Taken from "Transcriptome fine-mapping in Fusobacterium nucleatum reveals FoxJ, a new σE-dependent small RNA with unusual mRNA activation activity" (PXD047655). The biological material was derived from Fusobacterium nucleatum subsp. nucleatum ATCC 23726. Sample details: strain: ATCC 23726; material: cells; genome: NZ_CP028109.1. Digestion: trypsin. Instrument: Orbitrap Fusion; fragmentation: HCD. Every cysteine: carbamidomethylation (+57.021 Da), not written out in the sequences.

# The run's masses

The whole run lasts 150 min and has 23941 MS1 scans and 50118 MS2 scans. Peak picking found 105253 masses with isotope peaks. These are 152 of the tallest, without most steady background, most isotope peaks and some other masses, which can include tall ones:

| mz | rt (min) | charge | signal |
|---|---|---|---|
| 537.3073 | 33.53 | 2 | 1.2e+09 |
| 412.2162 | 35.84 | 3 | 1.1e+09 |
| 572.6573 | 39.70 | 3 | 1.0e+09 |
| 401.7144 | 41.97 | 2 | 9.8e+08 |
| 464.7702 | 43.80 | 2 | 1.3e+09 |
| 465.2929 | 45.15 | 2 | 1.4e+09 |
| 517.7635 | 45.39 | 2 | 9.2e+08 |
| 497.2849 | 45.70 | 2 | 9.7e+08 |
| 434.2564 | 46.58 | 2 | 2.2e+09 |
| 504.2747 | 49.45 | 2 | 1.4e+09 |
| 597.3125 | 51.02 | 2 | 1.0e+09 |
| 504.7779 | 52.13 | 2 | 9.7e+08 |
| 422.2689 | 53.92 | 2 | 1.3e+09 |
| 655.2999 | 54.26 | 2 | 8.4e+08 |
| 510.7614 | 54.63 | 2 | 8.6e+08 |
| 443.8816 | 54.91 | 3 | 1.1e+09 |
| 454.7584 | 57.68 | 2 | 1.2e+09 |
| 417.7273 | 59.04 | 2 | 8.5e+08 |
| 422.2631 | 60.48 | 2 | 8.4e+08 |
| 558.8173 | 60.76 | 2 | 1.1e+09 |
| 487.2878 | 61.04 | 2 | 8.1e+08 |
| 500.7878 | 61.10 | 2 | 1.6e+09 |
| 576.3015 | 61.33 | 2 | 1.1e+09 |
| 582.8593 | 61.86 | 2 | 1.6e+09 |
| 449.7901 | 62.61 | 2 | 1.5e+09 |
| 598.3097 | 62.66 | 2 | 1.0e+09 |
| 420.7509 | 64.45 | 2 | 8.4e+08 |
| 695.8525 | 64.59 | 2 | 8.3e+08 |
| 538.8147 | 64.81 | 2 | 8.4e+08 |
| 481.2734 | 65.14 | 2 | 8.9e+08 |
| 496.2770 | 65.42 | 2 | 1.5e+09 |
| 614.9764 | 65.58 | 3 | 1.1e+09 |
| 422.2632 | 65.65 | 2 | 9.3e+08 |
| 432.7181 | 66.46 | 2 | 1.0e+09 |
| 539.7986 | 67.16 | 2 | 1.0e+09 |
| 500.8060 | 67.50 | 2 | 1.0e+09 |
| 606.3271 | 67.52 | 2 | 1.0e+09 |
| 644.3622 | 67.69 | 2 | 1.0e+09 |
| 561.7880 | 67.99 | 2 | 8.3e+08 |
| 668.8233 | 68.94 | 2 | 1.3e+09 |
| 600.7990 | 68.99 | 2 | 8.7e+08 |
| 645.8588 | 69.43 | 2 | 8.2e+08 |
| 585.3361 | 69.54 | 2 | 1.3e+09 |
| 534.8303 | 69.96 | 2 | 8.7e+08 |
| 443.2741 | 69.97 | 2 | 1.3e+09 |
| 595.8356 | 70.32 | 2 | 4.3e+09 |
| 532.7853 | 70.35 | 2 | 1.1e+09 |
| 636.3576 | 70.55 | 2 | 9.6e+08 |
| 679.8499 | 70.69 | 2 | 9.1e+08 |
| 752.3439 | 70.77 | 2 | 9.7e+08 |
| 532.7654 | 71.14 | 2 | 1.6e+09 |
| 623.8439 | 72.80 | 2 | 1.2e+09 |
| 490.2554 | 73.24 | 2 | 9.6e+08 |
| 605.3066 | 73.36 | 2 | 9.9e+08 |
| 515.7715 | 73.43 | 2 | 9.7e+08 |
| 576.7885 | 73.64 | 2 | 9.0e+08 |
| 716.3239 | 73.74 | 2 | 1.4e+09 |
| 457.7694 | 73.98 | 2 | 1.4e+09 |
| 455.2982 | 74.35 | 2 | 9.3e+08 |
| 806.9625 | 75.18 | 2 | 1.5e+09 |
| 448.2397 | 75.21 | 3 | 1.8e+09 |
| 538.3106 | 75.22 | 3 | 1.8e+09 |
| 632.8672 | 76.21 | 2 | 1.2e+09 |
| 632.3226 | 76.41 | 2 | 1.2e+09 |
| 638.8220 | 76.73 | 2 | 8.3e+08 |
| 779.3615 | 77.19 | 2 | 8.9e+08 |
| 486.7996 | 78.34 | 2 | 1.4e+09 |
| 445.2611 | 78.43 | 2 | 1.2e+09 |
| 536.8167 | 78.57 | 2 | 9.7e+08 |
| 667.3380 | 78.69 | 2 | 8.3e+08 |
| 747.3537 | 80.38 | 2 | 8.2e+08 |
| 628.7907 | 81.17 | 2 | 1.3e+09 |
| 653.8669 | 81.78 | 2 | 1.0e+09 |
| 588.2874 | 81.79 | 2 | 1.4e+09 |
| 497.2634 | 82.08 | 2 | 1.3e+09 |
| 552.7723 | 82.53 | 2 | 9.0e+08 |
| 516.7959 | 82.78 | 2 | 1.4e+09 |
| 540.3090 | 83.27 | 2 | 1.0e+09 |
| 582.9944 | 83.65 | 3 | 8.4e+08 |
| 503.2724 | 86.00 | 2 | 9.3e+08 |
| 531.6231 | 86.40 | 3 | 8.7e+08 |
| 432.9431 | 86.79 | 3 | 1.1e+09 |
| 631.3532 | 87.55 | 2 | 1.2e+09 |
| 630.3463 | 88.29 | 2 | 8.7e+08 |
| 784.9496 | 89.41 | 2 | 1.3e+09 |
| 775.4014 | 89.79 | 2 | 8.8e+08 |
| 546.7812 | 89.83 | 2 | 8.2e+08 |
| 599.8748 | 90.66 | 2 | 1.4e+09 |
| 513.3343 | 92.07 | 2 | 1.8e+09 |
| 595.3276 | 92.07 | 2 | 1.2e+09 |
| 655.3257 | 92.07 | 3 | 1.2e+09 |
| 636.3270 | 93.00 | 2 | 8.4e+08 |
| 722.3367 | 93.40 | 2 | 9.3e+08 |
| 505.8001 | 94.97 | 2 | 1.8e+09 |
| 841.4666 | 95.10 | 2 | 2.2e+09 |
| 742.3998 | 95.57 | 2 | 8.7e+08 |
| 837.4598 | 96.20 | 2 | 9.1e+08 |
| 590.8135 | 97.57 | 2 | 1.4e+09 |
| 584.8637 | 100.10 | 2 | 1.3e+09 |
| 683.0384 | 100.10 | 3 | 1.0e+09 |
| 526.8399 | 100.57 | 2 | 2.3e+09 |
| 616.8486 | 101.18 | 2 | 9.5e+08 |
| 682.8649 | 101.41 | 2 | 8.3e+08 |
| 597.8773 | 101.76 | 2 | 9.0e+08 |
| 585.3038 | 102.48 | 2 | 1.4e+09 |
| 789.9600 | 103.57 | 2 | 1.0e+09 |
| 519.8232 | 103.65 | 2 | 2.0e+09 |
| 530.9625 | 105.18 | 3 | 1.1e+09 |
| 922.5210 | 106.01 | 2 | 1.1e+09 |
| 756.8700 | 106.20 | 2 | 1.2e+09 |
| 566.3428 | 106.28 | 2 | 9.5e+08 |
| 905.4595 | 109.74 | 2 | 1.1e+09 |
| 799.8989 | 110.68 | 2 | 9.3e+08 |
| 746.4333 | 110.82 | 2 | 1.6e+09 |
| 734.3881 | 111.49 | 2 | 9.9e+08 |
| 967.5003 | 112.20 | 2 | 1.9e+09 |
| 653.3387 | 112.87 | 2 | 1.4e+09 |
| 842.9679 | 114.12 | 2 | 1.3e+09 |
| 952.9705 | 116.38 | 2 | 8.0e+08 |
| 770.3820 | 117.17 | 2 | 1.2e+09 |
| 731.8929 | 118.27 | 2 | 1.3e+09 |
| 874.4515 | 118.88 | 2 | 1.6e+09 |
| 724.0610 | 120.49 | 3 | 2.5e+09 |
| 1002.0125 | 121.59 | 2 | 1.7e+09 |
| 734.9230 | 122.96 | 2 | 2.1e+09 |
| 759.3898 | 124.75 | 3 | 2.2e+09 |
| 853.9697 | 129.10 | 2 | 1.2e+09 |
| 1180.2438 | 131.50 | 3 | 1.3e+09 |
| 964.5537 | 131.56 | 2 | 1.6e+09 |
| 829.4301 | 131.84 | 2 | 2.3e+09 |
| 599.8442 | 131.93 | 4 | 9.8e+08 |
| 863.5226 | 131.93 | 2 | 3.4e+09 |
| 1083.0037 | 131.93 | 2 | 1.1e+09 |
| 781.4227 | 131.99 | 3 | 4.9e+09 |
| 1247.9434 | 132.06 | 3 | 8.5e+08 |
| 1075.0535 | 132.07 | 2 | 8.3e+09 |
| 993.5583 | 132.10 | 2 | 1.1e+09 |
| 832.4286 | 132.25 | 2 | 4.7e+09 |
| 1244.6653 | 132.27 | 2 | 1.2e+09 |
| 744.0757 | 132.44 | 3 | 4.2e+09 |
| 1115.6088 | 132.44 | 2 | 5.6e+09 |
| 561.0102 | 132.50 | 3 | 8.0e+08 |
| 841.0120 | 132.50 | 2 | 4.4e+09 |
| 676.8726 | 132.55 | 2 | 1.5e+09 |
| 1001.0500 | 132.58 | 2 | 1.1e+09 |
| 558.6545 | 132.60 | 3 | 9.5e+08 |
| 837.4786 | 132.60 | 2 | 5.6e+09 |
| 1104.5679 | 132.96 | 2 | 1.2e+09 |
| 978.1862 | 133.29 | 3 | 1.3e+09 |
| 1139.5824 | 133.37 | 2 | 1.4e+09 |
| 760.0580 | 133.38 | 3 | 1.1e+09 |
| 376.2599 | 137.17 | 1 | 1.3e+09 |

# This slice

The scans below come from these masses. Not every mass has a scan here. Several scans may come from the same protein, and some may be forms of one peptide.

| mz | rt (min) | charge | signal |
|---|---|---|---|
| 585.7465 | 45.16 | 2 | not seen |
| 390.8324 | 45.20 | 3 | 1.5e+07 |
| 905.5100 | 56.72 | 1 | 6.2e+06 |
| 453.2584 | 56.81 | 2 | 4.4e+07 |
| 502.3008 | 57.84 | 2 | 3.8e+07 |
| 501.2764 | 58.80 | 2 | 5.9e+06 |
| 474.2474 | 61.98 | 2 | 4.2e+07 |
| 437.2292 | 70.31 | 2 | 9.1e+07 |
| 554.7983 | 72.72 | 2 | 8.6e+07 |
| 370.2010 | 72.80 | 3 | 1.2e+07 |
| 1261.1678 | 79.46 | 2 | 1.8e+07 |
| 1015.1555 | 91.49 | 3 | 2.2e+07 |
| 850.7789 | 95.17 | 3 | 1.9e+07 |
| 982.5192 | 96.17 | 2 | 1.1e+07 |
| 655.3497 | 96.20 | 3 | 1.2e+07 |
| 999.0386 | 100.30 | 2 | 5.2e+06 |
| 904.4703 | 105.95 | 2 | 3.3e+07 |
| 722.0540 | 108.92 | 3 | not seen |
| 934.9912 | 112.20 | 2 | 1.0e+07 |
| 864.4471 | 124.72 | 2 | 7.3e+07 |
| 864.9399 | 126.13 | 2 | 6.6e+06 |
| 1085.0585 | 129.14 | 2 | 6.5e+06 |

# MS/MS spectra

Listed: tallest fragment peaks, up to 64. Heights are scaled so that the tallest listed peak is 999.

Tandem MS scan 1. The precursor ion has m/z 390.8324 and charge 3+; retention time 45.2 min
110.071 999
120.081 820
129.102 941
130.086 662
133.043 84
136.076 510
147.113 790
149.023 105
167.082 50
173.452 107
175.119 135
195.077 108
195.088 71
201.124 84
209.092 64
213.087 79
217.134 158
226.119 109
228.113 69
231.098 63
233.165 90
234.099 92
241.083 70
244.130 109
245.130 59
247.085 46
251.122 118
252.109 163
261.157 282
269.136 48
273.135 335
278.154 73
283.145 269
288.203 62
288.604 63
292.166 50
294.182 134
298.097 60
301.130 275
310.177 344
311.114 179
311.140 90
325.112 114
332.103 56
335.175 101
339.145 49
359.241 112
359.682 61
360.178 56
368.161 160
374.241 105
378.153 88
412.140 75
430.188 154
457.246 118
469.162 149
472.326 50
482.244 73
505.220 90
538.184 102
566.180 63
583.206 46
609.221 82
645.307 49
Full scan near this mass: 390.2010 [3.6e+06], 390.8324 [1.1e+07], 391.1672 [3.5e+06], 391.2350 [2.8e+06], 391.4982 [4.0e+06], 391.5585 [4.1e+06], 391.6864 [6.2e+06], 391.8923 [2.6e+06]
Assignment: GGHCGNMFYK, firm
Peak labels:
110.07 immonium H
120.08 immonium F
129.10 y1-18
130.09 y1-17
133.04 immonium C(cam)
136.08 immonium Y
147.11 y1
195.09 GH internal
234.10 b3-18
252.11 b3
283.15 FY-28 internal
292.17 y2-18
298.10 HC internal
310.18 y2
311.14 FY internal
332.10 CGN internal
412.14 b4
457.25 y3
469.16 b5
566.18 b6-17
583.21 b6

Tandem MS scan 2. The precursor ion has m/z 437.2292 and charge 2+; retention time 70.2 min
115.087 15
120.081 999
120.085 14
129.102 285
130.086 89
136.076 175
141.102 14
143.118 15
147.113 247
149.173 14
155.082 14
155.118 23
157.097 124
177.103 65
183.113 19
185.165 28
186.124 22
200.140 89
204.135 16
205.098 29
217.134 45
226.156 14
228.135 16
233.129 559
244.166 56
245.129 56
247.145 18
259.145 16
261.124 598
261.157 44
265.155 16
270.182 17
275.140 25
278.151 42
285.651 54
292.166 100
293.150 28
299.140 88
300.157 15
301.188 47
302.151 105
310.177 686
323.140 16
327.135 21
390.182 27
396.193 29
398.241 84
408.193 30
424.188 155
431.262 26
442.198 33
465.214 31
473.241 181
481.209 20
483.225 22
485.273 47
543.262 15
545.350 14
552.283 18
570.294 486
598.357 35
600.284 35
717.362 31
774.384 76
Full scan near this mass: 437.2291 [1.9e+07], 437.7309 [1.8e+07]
Assignment: VGFPYYK, firm
Peak labels:
120.08 immonium F
129.10 a2
130.09 y1-17
136.08 immonium Y
147.11 y1
157.10 b2
177.10 GF-28 internal
205.10 GF internal
217.13 FP-28 internal
233.13 PY-28 internal
245.13 FP internal
261.12 PY internal
285.65 y4^2
292.17 y2-18
293.15 y2-17
299.14 YY-28 internal
302.15 GFP internal
310.18 y2
327.14 YY internal
408.19 FPY internal
424.19 PYY internal
465.21 GFPY internal
473.24 y3
552.28 y4-18
570.29 y4
717.36 y5
774.38 y6

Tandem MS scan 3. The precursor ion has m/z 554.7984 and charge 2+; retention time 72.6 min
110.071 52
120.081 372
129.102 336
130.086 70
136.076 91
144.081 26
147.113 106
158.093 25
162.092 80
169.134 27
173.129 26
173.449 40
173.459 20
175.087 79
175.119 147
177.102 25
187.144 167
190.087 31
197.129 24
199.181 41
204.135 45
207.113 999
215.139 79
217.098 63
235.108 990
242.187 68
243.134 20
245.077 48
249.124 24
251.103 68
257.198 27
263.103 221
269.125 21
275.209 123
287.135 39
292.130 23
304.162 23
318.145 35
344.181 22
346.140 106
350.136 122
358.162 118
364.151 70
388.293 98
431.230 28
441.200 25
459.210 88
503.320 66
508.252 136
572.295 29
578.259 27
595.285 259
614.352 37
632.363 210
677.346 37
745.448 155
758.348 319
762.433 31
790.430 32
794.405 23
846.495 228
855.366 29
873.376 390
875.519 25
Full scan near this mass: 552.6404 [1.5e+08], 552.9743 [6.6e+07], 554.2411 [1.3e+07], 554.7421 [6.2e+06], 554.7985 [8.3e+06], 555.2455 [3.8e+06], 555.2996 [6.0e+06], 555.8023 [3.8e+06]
Assignment: DFTIEDLKK, firm
Peak labels:
120.08 immonium F
129.10 y1-18
130.09 y1-17
147.11 y1
235.11 a2
257.20 y2-18
263.10 b2
275.21 y2
344.18 TIE internal
346.14 b3-18
358.16 IED internal
364.15 b3
388.29 y3
459.21 TIED internal
503.32 y4
614.35 y5-18
632.36 y5
745.45 y6
846.50 y7
Probably co-isolated: SFDYSGFER (2+, m/z 554.24): y1 175.12, y2 304.16, b3 350.14, y4 508.25, y5 595.29, y6 758.35, y7 873.38

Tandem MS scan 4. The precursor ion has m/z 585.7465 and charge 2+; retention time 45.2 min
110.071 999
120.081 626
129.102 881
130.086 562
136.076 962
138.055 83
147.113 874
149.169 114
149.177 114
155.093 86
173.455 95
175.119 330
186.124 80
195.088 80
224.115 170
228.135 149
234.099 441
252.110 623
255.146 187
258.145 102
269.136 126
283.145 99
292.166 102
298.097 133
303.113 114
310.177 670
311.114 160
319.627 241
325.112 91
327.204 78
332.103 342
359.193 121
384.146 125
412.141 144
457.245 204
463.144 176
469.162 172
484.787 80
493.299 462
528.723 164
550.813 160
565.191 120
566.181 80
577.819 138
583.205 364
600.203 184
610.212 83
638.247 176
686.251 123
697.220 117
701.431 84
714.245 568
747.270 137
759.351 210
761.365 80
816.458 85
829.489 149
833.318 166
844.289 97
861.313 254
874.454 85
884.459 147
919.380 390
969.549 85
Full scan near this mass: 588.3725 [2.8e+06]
Same neutral mass as scan 1, at another charge and at about the same time. Shared peaks include that scan's b3, b4, b5, b6, y1, y2 and y3.
Assignment: GGHCGNMFYK, firm
Peak labels:
110.07 immonium H
120.08 immonium F
129.10 y1-18
130.09 y1-17
136.08 immonium Y
147.11 y1
195.09 GH internal
224.12 a3
234.10 b3-18
252.11 b3
292.17 y2-18
298.10 HC internal
303.11 GNM internal
310.18 y2
332.10 CGN internal
384.15 a4
412.14 b4
457.25 y3
463.14 CGNM internal
469.16 b5
528.72 y8^2
565.19 b6-18
566.18 b6-17
583.21 b6
686.25 a7
697.22 b7-17
714.25 b7
759.35 y6
833.32 a8
844.29 b8-17
861.31 b8
919.38 y7

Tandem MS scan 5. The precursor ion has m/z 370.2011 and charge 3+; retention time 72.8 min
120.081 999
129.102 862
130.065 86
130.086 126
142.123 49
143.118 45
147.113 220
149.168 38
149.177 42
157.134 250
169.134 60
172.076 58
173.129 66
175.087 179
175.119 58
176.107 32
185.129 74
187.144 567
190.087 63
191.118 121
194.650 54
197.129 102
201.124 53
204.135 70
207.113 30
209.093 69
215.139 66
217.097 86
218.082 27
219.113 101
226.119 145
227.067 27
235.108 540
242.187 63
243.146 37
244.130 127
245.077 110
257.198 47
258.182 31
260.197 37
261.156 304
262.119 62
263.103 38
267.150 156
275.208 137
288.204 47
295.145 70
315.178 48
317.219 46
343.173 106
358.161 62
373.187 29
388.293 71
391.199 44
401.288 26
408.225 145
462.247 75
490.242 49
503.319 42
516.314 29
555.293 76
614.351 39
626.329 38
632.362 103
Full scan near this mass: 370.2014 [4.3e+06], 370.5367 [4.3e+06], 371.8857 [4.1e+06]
The same neutral mass as scan 3, at another charge and at about the same time. The peaks in common include scan 3's b2, y1, y2, y3, y4 and y5.
Assignment: DFTIEDLKK, firm
Peak labels:
120.08 immonium F
129.10 y1-18
130.09 y1-17
147.11 y1
194.65 y3^2
235.11 a2
257.20 y2-18
258.18 y2-17
263.10 b2
275.21 y2
358.16 IED internal
388.29 y3
503.32 y4
614.35 y5-18
632.36 y5

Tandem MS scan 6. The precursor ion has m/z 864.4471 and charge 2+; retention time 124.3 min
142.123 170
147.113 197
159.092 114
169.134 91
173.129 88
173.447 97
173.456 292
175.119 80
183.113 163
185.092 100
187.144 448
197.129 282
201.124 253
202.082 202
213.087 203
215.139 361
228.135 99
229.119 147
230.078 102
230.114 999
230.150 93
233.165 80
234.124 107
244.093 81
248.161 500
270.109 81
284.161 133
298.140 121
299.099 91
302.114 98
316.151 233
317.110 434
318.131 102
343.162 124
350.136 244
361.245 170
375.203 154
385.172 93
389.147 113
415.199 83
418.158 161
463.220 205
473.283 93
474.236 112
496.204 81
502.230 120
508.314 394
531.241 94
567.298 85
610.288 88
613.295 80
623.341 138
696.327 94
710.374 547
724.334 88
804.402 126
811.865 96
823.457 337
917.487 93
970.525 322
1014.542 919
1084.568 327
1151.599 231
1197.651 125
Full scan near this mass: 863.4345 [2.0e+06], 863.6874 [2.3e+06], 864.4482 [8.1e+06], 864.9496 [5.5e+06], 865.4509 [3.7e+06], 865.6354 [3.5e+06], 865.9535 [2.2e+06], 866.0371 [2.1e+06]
Assignment: LTSNDLNFISDFITK, firm
Peak labels:
147.11 y1
187.14 a2
197.13 b2-18
215.14 b2
230.15 y2-18
248.16 y2
284.16 b3-18
298.14 ISD-18 internal
299.10 SND-18 internal
316.15 ISD internal
317.11 SND internal
343.16 NDL internal
350.14 SDF internal
361.25 y3
375.20 LNF internal
418.16 TSND internal
463.22 FISD internal
508.31 y4
531.24 b5
623.34 y5
710.37 y6
823.46 y7
970.53 y8
1084.57 y9
1197.65 y10

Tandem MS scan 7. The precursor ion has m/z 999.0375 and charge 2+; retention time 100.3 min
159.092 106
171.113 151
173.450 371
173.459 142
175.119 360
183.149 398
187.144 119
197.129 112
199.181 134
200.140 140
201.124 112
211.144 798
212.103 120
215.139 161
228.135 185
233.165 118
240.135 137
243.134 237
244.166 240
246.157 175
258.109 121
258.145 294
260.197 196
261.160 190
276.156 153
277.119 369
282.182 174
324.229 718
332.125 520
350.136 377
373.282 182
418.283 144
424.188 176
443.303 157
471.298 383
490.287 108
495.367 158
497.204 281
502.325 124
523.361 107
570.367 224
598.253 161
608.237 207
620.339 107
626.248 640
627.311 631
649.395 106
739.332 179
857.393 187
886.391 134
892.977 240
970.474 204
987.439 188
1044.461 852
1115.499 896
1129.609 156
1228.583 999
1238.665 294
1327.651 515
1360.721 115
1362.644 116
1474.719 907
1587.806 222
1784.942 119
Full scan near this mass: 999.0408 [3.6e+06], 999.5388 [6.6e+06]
Assignment: KAPLIFVLAGTGSDYSTTR, firm
Peak labels:
175.12 y1
200.14 b2
282.18 APL internal
324.23 PLI internal
471.30 PLIF internal
495.37 a5
523.36 b5
570.37 PLIFV internal
627.31 y5
886.39 y8
987.44 y9
1044.46 y10
1115.50 y11
1228.58 y12
1327.65 y13
1474.72 y14
1587.81 y15

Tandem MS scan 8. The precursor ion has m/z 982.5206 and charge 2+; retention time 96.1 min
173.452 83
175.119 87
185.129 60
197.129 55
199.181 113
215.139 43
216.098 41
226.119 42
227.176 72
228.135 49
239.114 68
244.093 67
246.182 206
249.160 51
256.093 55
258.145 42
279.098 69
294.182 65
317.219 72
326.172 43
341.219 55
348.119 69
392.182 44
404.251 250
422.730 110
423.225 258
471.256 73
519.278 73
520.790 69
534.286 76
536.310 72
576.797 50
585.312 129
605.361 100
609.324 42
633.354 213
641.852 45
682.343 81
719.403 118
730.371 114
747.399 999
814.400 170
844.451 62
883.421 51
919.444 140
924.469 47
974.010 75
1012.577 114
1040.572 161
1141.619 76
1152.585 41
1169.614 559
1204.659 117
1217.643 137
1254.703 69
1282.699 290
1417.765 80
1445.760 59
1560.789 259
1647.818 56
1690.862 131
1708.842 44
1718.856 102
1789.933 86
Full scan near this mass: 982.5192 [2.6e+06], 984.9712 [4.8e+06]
Assignment: RVFMVNPPVELYDSAVK, firm
Peak labels:
197.13 PV internal
246.18 y2
258.15 SAV internal
279.10 YD internal
294.18 PPV internal
317.22 y3
326.17 PVE internal
392.18 LYD internal
404.25 y4
423.23 PPVE internal
471.26 b8^2
519.28 y5
520.79 b9^2
534.29 b4
536.31 PPVEL internal
576.80 b10-17^2
585.31 b10^2
605.36 a5
609.32 y11^2
633.35 b5
641.85 b11^2
682.34 y6
719.40 a6
730.37 b6-17
747.40 b6
844.45 b7
924.47 y8
974.01 precursor-17^2
1012.58 a9
1040.57 b9
1141.62 a10
1152.59 b10-17
1169.61 b10
1217.64 y11
1254.70 a11
1282.70 b11
1417.77 a12
1445.76 b12
1560.79 b13
1647.82 b14
1690.86 y15-18
1718.86 b15
1789.93 y16-18

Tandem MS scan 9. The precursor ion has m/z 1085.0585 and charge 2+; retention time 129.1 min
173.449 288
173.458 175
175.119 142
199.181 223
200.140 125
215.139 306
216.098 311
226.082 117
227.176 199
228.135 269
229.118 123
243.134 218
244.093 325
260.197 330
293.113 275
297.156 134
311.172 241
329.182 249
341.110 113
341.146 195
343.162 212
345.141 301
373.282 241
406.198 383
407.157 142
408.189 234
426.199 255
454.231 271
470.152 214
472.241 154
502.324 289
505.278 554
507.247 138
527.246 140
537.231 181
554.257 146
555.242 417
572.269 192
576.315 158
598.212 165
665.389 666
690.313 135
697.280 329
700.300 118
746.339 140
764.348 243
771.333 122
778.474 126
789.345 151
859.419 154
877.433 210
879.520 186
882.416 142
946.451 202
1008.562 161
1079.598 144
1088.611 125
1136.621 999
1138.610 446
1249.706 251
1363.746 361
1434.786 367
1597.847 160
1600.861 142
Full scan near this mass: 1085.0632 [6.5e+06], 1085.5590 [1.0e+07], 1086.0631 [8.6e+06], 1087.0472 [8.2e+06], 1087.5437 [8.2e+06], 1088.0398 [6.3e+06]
Assignment: GGLTNEYANIGAETIYEIIK, firm
Peak labels:
199.18 II-28 internal
200.14 a3
215.14 LT internal
216.10 TN internal
226.08 NE-18 internal
227.18 II internal
228.14 b3
243.13 EI internal
244.09 NE internal
260.20 y2
293.11 EY internal
311.17 b4-18
329.18 b4
345.14 TNE internal
373.28 y3
406.20 IYE internal
407.16 NEY internal
426.20 b5-17
502.32 y4
507.25 ETIY internal
554.26 b6-18
555.24 b6-17
572.27 b6
665.39 y5
778.47 y6
789.35 b8-17
879.52 y7
1008.56 y8
1079.60 y9
1136.62 y10
1249.71 y11
1363.75 y12
1434.79 y13
1597.85 y14

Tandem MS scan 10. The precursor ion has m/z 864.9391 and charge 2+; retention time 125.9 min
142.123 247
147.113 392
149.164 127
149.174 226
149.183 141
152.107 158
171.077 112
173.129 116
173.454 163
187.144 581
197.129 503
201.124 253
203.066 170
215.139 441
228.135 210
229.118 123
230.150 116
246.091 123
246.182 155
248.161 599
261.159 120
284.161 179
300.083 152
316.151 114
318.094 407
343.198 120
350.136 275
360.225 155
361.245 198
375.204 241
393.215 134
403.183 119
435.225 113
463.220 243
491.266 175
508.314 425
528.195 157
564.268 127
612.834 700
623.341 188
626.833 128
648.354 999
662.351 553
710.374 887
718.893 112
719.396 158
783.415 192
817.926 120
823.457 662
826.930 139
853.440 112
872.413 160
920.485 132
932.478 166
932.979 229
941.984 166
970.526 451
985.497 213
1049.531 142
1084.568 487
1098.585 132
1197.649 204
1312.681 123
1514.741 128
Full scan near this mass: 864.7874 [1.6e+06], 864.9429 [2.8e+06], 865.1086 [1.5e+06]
Relative to scan 6, this peptide measures about 0.98 Da heavier. The peaks in common include that scan's y3, y4, y5, y6, y7, y8, y9 and y10.
Assignment: LTSN(deam)DLNFISDFITK, firm
Peak labels:
147.11 y1
173.13 IS-28 internal
187.14 a2
197.13 b2-18
201.12 IS internal
203.07 SN(deam) internal
215.14 b2
228.14 LN internal
229.12 DL internal
230.15 y2-18
248.16 y2
261.16 FI internal
284.16 b3-18
300.08 SN(deam)D-18 internal
316.15 ISD internal
318.09 SN(deam)D internal
350.14 SDF internal
361.25 y3
375.20 LNF internal
463.22 FISD internal
508.31 y4
623.34 y5
710.37 y6
823.46 y7
970.53 y8
1084.57 y9
1197.65 y10
1312.68 y11
1514.74 y13

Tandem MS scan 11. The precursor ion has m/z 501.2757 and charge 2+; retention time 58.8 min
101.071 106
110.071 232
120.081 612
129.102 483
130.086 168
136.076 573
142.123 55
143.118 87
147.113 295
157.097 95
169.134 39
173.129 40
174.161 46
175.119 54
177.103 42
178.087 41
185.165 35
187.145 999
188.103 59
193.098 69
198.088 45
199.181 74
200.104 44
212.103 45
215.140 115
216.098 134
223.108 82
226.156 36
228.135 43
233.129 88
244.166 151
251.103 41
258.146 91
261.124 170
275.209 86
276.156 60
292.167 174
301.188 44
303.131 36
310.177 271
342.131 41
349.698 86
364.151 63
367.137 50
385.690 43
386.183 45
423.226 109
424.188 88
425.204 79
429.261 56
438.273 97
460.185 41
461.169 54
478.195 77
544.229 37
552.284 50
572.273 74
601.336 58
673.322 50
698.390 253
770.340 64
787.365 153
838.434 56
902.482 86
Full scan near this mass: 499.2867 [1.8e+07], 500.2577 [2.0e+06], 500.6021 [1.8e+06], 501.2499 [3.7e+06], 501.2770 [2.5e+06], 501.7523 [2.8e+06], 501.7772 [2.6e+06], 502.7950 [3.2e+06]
Compared with scan 2, the neutral mass is about 128.09 Da heavier. The peaks in common include that scan's b2 and y1. Shifted by that mass, divided by the ion's charge: that scan's y2 to 438.27 (y3 here), y3 to 601.34 (y4 here), y4 to 698.39 (y5 here), y4^2 to 349.70 (y5^2 here), y6 to 902.48 (y7 here).
Assignment: VGFPYYKK, firm
Peak labels:
120.08 immonium F
129.10 a2
130.09 y1-17
136.08 immonium Y
147.11 y1
157.10 b2
275.21 y2
349.70 y5^2
424.19 PYY internal
438.27 y3
552.28 PYYK internal
601.34 y4
698.39 y5
902.48 y7

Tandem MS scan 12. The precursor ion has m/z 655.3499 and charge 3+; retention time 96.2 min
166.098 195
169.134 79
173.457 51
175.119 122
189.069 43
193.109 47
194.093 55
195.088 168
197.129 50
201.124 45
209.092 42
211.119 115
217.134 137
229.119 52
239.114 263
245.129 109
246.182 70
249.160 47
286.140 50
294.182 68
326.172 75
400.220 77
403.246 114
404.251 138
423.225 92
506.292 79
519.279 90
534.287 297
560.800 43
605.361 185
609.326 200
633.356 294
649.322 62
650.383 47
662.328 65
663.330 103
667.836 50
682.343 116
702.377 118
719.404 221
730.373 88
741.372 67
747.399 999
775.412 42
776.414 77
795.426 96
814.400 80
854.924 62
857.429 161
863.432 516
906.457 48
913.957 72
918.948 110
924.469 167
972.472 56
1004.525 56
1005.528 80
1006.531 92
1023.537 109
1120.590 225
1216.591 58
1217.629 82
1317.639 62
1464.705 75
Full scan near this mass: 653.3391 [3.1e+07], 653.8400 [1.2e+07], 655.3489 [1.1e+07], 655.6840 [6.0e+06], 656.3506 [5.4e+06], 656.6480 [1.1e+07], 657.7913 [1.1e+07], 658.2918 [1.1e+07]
Same neutral mass as scan 8, at another charge and at about the same time. Recurring here: that scan's b5, b6, y2, y4, y5, y6, y8 and y11^2.
Assignment: RVFMVNPPVELYDSAVK, firm
Peak labels:
169.13 PV-28 internal
197.13 PV internal
201.12 VE-28 internal
229.12 VE internal
246.18 y2
294.18 PPV internal
326.17 PVE internal
403.25 b3
404.25 y4
423.23 PPVE internal
506.29 a4
519.28 y5
534.29 b4
560.80 y10^2
605.36 a5
609.33 y11^2
633.36 b5
682.34 y6
719.40 a6
730.37 b6-17
747.40 b6
795.43 y7
906.46 y8-18
924.47 y8
1005.53 y9-18
1006.53 y9-18 iso1
1023.54 y9
1120.59 y10

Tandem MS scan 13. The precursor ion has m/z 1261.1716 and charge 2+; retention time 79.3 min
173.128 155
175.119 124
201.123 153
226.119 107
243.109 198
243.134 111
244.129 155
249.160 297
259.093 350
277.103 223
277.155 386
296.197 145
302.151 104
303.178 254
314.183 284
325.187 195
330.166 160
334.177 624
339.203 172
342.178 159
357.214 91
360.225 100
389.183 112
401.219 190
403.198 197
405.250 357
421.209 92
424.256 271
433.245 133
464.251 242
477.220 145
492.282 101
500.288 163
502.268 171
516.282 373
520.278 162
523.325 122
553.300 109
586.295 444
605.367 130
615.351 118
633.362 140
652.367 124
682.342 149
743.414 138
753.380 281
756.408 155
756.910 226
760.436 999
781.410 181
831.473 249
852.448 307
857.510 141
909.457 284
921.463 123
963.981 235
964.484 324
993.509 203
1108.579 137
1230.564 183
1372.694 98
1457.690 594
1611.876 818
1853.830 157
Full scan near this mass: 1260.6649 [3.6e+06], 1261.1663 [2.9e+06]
Assignment: no reliable match

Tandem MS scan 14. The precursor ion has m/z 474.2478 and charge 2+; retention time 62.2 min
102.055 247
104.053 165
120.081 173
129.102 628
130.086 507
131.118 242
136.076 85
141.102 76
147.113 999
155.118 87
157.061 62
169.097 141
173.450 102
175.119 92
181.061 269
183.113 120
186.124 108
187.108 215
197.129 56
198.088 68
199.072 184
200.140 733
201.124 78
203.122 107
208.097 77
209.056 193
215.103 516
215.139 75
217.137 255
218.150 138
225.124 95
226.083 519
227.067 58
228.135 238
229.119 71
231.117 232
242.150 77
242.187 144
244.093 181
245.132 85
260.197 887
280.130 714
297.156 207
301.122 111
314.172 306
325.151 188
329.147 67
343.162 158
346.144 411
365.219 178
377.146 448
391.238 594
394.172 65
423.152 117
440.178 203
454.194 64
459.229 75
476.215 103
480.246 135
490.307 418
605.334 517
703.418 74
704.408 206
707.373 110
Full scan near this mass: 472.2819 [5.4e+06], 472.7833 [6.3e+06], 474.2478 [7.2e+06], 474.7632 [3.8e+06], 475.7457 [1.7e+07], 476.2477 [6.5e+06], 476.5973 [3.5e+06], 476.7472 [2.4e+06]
Assignment: ENVDVMLK, firm
Peak labels:
102.06 a1
104.05 immonium M
129.10 y1-18
130.09 y1-17
147.11 y1
226.08 b2-18
227.07 b2-17
242.19 y2-18
244.09 b2
260.20 y2
314.17 VDV internal
325.15 b3-18
329.15 NVD internal
343.16 b3
346.14 DVM internal
391.24 y3
440.18 b4-18
459.23 DVML internal
490.31 y4
605.33 y5
704.41 y6

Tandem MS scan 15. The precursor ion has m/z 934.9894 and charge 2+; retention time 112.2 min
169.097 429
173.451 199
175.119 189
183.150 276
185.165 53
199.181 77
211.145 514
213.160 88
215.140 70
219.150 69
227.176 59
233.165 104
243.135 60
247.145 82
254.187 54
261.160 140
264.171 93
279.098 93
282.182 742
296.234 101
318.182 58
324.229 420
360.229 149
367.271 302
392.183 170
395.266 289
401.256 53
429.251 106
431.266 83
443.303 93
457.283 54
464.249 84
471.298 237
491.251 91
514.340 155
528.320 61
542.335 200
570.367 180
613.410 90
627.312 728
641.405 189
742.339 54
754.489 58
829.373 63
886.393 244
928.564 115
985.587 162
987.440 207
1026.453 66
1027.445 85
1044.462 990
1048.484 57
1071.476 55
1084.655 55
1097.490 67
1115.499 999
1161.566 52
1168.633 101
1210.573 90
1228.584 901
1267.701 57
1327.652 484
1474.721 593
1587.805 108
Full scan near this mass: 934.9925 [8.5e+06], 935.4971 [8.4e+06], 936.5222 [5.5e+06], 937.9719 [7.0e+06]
Compared with scan 7, this peptide measures about 128.10 Da lighter. Shared peaks include scan 7's y8, y9, y10, y11, y12, y13, y14 and y15. Moved by the same mass: scan 7's b5 to 395.27 (b4 here).
Assignment: APLIFVLAGTGSDYSTTR, firm
Peak labels:
169.10 b2
175.12 y1
183.15 PL-28 internal
185.17 VL-28 internal
199.18 LI-28 internal
211.15 PL internal
213.16 VL internal
219.15 FV-28 internal
227.18 LI internal
233.17 IF-28 internal
247.15 FV internal
254.19 a3
261.16 IF internal
264.17 b3-18
279.10 DY internal
282.18 b3
324.23 PLI internal
360.23 IFV internal
367.27 a4
395.27 b4
431.27 FVLA internal
464.25 y4
471.30 PLIF internal
514.34 a5
542.34 b5
570.37 PLIFV internal
613.41 a6
627.31 y5
641.41 b6
742.34 y6
754.49 b7
829.37 y7
886.39 y8
987.44 y9
1026.45 y10-18
1027.45 y10-17
1044.46 y10
1097.49 y11-18
1115.50 y11
1210.57 y12-18
1228.58 y12
1327.65 y13
1474.72 y14
1587.81 y15

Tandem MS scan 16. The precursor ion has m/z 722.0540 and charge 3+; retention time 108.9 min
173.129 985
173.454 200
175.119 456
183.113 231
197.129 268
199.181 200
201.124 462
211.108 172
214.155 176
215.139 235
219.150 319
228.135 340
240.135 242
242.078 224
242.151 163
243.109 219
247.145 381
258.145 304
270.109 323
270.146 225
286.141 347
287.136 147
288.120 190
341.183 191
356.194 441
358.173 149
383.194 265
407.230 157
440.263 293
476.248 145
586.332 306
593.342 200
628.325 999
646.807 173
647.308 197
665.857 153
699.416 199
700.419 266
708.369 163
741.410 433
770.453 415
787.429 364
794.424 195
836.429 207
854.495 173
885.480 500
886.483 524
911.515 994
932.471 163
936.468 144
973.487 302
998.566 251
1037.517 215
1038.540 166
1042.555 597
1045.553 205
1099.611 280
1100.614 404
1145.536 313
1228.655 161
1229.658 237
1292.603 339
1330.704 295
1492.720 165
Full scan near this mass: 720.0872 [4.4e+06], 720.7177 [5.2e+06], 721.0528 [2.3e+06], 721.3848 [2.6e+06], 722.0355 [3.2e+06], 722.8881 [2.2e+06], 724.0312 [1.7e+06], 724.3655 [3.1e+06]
Assignment: VFMVNPPVELYDSAVKLDK, tentative
Peak labels:
219.15 a2
247.15 b2
787.43 y14^2
885.48 y16-17^2
1038.54 y9
Probably co-isolated: EASLMGLLPCPVR (2+, m/z 721.88): y1 175.12, b3 288.12, y5 628.33, y6 741.41, y7 854.50, y8 911.52, y9 1042.56

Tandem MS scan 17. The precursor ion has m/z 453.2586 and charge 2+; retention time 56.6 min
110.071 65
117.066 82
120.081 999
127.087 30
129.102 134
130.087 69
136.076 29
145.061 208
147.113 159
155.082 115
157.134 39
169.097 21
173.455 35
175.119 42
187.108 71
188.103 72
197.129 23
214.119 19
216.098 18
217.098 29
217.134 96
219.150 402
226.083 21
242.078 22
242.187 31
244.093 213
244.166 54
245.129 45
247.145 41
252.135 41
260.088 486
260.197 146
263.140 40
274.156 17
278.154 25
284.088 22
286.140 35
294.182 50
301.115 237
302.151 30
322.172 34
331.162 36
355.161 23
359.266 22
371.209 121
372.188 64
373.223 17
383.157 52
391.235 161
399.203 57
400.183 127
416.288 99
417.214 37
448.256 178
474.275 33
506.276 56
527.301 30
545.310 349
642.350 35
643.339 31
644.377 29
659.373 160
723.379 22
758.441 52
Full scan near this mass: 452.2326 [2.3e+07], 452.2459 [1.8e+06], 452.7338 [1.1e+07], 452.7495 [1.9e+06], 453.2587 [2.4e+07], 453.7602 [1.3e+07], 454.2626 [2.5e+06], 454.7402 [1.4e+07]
Assignment: FVNEGVLK, firm
Peak labels:
120.08 immonium F
129.10 y1-18
130.09 y1-17
147.11 y1
219.15 a2
242.19 y2-18
247.15 b2
260.20 y2
286.14 EGV internal
301.12 NEG internal
359.27 y3
371.21 y7-17^2
400.18 VNEG internal
416.29 y4
642.35 y6-17
659.37 y6
758.44 y7
Probably co-isolated: SGDVPGPFK (2+, m/z 452.23): b2 145.06, b3 260.09, y2 294.18, y3 391.24, y4 448.26, y5 545.31, y6 644.38

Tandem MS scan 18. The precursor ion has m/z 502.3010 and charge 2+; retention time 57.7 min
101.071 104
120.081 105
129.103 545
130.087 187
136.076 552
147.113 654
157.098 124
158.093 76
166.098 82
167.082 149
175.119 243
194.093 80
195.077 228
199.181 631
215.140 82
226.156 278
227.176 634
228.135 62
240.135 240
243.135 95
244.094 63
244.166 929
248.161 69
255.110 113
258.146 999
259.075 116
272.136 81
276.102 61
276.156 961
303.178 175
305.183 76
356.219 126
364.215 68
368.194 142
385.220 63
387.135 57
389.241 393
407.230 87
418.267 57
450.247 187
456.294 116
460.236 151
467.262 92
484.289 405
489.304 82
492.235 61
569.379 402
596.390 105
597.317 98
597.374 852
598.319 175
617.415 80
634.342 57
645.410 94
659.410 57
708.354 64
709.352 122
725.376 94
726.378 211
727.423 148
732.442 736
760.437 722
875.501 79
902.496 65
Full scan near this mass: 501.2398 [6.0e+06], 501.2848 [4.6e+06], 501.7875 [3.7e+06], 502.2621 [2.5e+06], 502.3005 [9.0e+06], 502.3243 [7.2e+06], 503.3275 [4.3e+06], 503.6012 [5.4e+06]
Assignment: DRLVIYPK, firm
Peak labels:
129.10 y1-18
130.09 y1-17
136.08 immonium Y
147.11 y1
226.16 y2-18
244.17 y2
255.11 b2-17
272.14 b2
368.19 b3-17
385.22 b3
407.23 y3
456.29 a4
467.26 b4-17
484.29 b4
569.38 a5
597.37 b5
732.44 a6
760.44 b6
Probably co-isolated: VGADGIALGTK (2+, m/z 501.29): b2 157.10, b3 228.14, y2 248.16, y3 305.18, y4 418.27, y5 489.30, y7 659.41, y10 902.50

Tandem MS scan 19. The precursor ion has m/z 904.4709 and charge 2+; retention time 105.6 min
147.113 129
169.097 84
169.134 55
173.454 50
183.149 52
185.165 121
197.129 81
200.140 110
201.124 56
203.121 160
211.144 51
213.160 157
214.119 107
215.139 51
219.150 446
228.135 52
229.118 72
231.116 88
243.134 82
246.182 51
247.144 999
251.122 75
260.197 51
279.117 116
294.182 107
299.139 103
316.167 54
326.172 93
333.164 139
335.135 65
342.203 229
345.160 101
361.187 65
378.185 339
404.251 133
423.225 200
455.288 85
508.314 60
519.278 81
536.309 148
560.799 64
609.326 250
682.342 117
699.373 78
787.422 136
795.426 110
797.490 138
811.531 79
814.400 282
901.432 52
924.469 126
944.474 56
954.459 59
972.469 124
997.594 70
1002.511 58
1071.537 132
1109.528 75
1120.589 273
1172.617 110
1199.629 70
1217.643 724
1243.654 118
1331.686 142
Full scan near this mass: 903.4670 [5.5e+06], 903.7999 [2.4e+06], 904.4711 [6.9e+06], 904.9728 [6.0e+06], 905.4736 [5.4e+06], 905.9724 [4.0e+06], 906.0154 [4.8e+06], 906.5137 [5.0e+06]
Against scan 8, the neutral mass is about 156.10 Da lighter. The peaks in common include that scan's y2, y4, y5, y6, y8, y11 and y11^2. Moved by the same mass: that scan's b4 to 378.19 (b3 here).
Assignment: VFMVNPPVELYDSAVK, firm
Peak labels:
147.11 y1
169.13 PV-28 internal
197.13 PV internal
201.12 VE-28 internal
203.12 MV-28 internal
214.12 VN internal
215.14 EL-28 internal
219.15 a2
229.12 VE internal
231.12 MV internal
243.13 EL internal
246.18 y2
247.14 b2
251.12 FM-28 internal
279.12 FM internal
294.18 PPV internal
326.17 PVE internal
342.20 VEL internal
345.16 MVN internal
378.19 b3
404.25 y4
423.23 PPVE internal
519.28 y5
536.31 PPVEL internal
560.80 y10^2
609.33 y11^2
682.34 y6
699.37 PPVELY internal
795.43 y7
924.47 y8
1120.59 y10
1199.63 y11-18
1217.64 y11
1331.69 y12

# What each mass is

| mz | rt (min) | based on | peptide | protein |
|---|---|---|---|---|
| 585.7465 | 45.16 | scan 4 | GGHCGNMFYK | Serine/threonine protein kinase (D5RFX9) |
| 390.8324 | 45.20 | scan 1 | GGHCGNMFYK | Serine/threonine protein kinase (D5RFX9) |
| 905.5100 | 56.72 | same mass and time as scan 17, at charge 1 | FVNEGVLK | Serine/threonine protein kinase (D5RFX9) |
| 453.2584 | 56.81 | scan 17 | FVNEGVLK | Serine/threonine protein kinase (D5RFX9) |
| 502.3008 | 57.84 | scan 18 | DRLVIYPK | Serine/threonine protein kinase (D5RFX9) |
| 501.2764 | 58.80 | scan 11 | VGFPYYKK | Serine/threonine protein kinase (D5RFX9) |
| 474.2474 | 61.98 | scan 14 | ENVDVMLK | Serine/threonine protein kinase (D5RFX9) |
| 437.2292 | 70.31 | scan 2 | VGFPYYK | Serine/threonine protein kinase (D5RFX9) |
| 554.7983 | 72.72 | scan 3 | DFTIEDLKK | Serine/threonine protein kinase (D5RFX9) |
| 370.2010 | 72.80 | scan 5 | DFTIEDLKK | Serine/threonine protein kinase (D5RFX9) |
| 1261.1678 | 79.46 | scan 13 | unassigned | - |
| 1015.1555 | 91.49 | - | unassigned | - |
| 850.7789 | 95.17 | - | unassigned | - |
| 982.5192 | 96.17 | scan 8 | RVFMVNPPVELYDSAVK | Serine/threonine protein kinase (D5RFX9) |
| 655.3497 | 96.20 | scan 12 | RVFMVNPPVELYDSAVK | Serine/threonine protein kinase (D5RFX9) |
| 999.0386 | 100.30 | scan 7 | KAPLIFVLAGTGSDYSTTR | Serine/threonine protein kinase (D5RFX9) |
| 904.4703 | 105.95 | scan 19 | VFMVNPPVELYDSAVK | Serine/threonine protein kinase (D5RFX9) |
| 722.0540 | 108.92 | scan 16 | VFMVNPPVELYDSAVKLDK (uncertain) | Serine/threonine protein kinase (D5RFX9), if the peptide is right |
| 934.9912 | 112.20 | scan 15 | APLIFVLAGTGSDYSTTR | Serine/threonine protein kinase (D5RFX9) |
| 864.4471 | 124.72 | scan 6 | LTSNDLNFISDFITK | Serine/threonine protein kinase (D5RFX9) |
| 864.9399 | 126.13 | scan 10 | LTSN(deam)DLNFISDFITK | Serine/threonine protein kinase (D5RFX9) |
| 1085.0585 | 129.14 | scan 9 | GGLTNEYANIGAETIYEIIK | Serine/threonine protein kinase (D5RFX9) |

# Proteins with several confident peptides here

- Scans 1, 2, 3, 4, 5, 6, 7, 8, 9, 10, 11, 12, 14, 15, 17, 18 and 19: 13 peptides of Serine/threonine protein kinase (HMPREF0397_2114, D5RFX9). These scans cover residues 84-102, 197-213, 242-261, 280-294, 330-337, 341-349 and 391-424 of its 427 residues. Scan 16 may belong here too.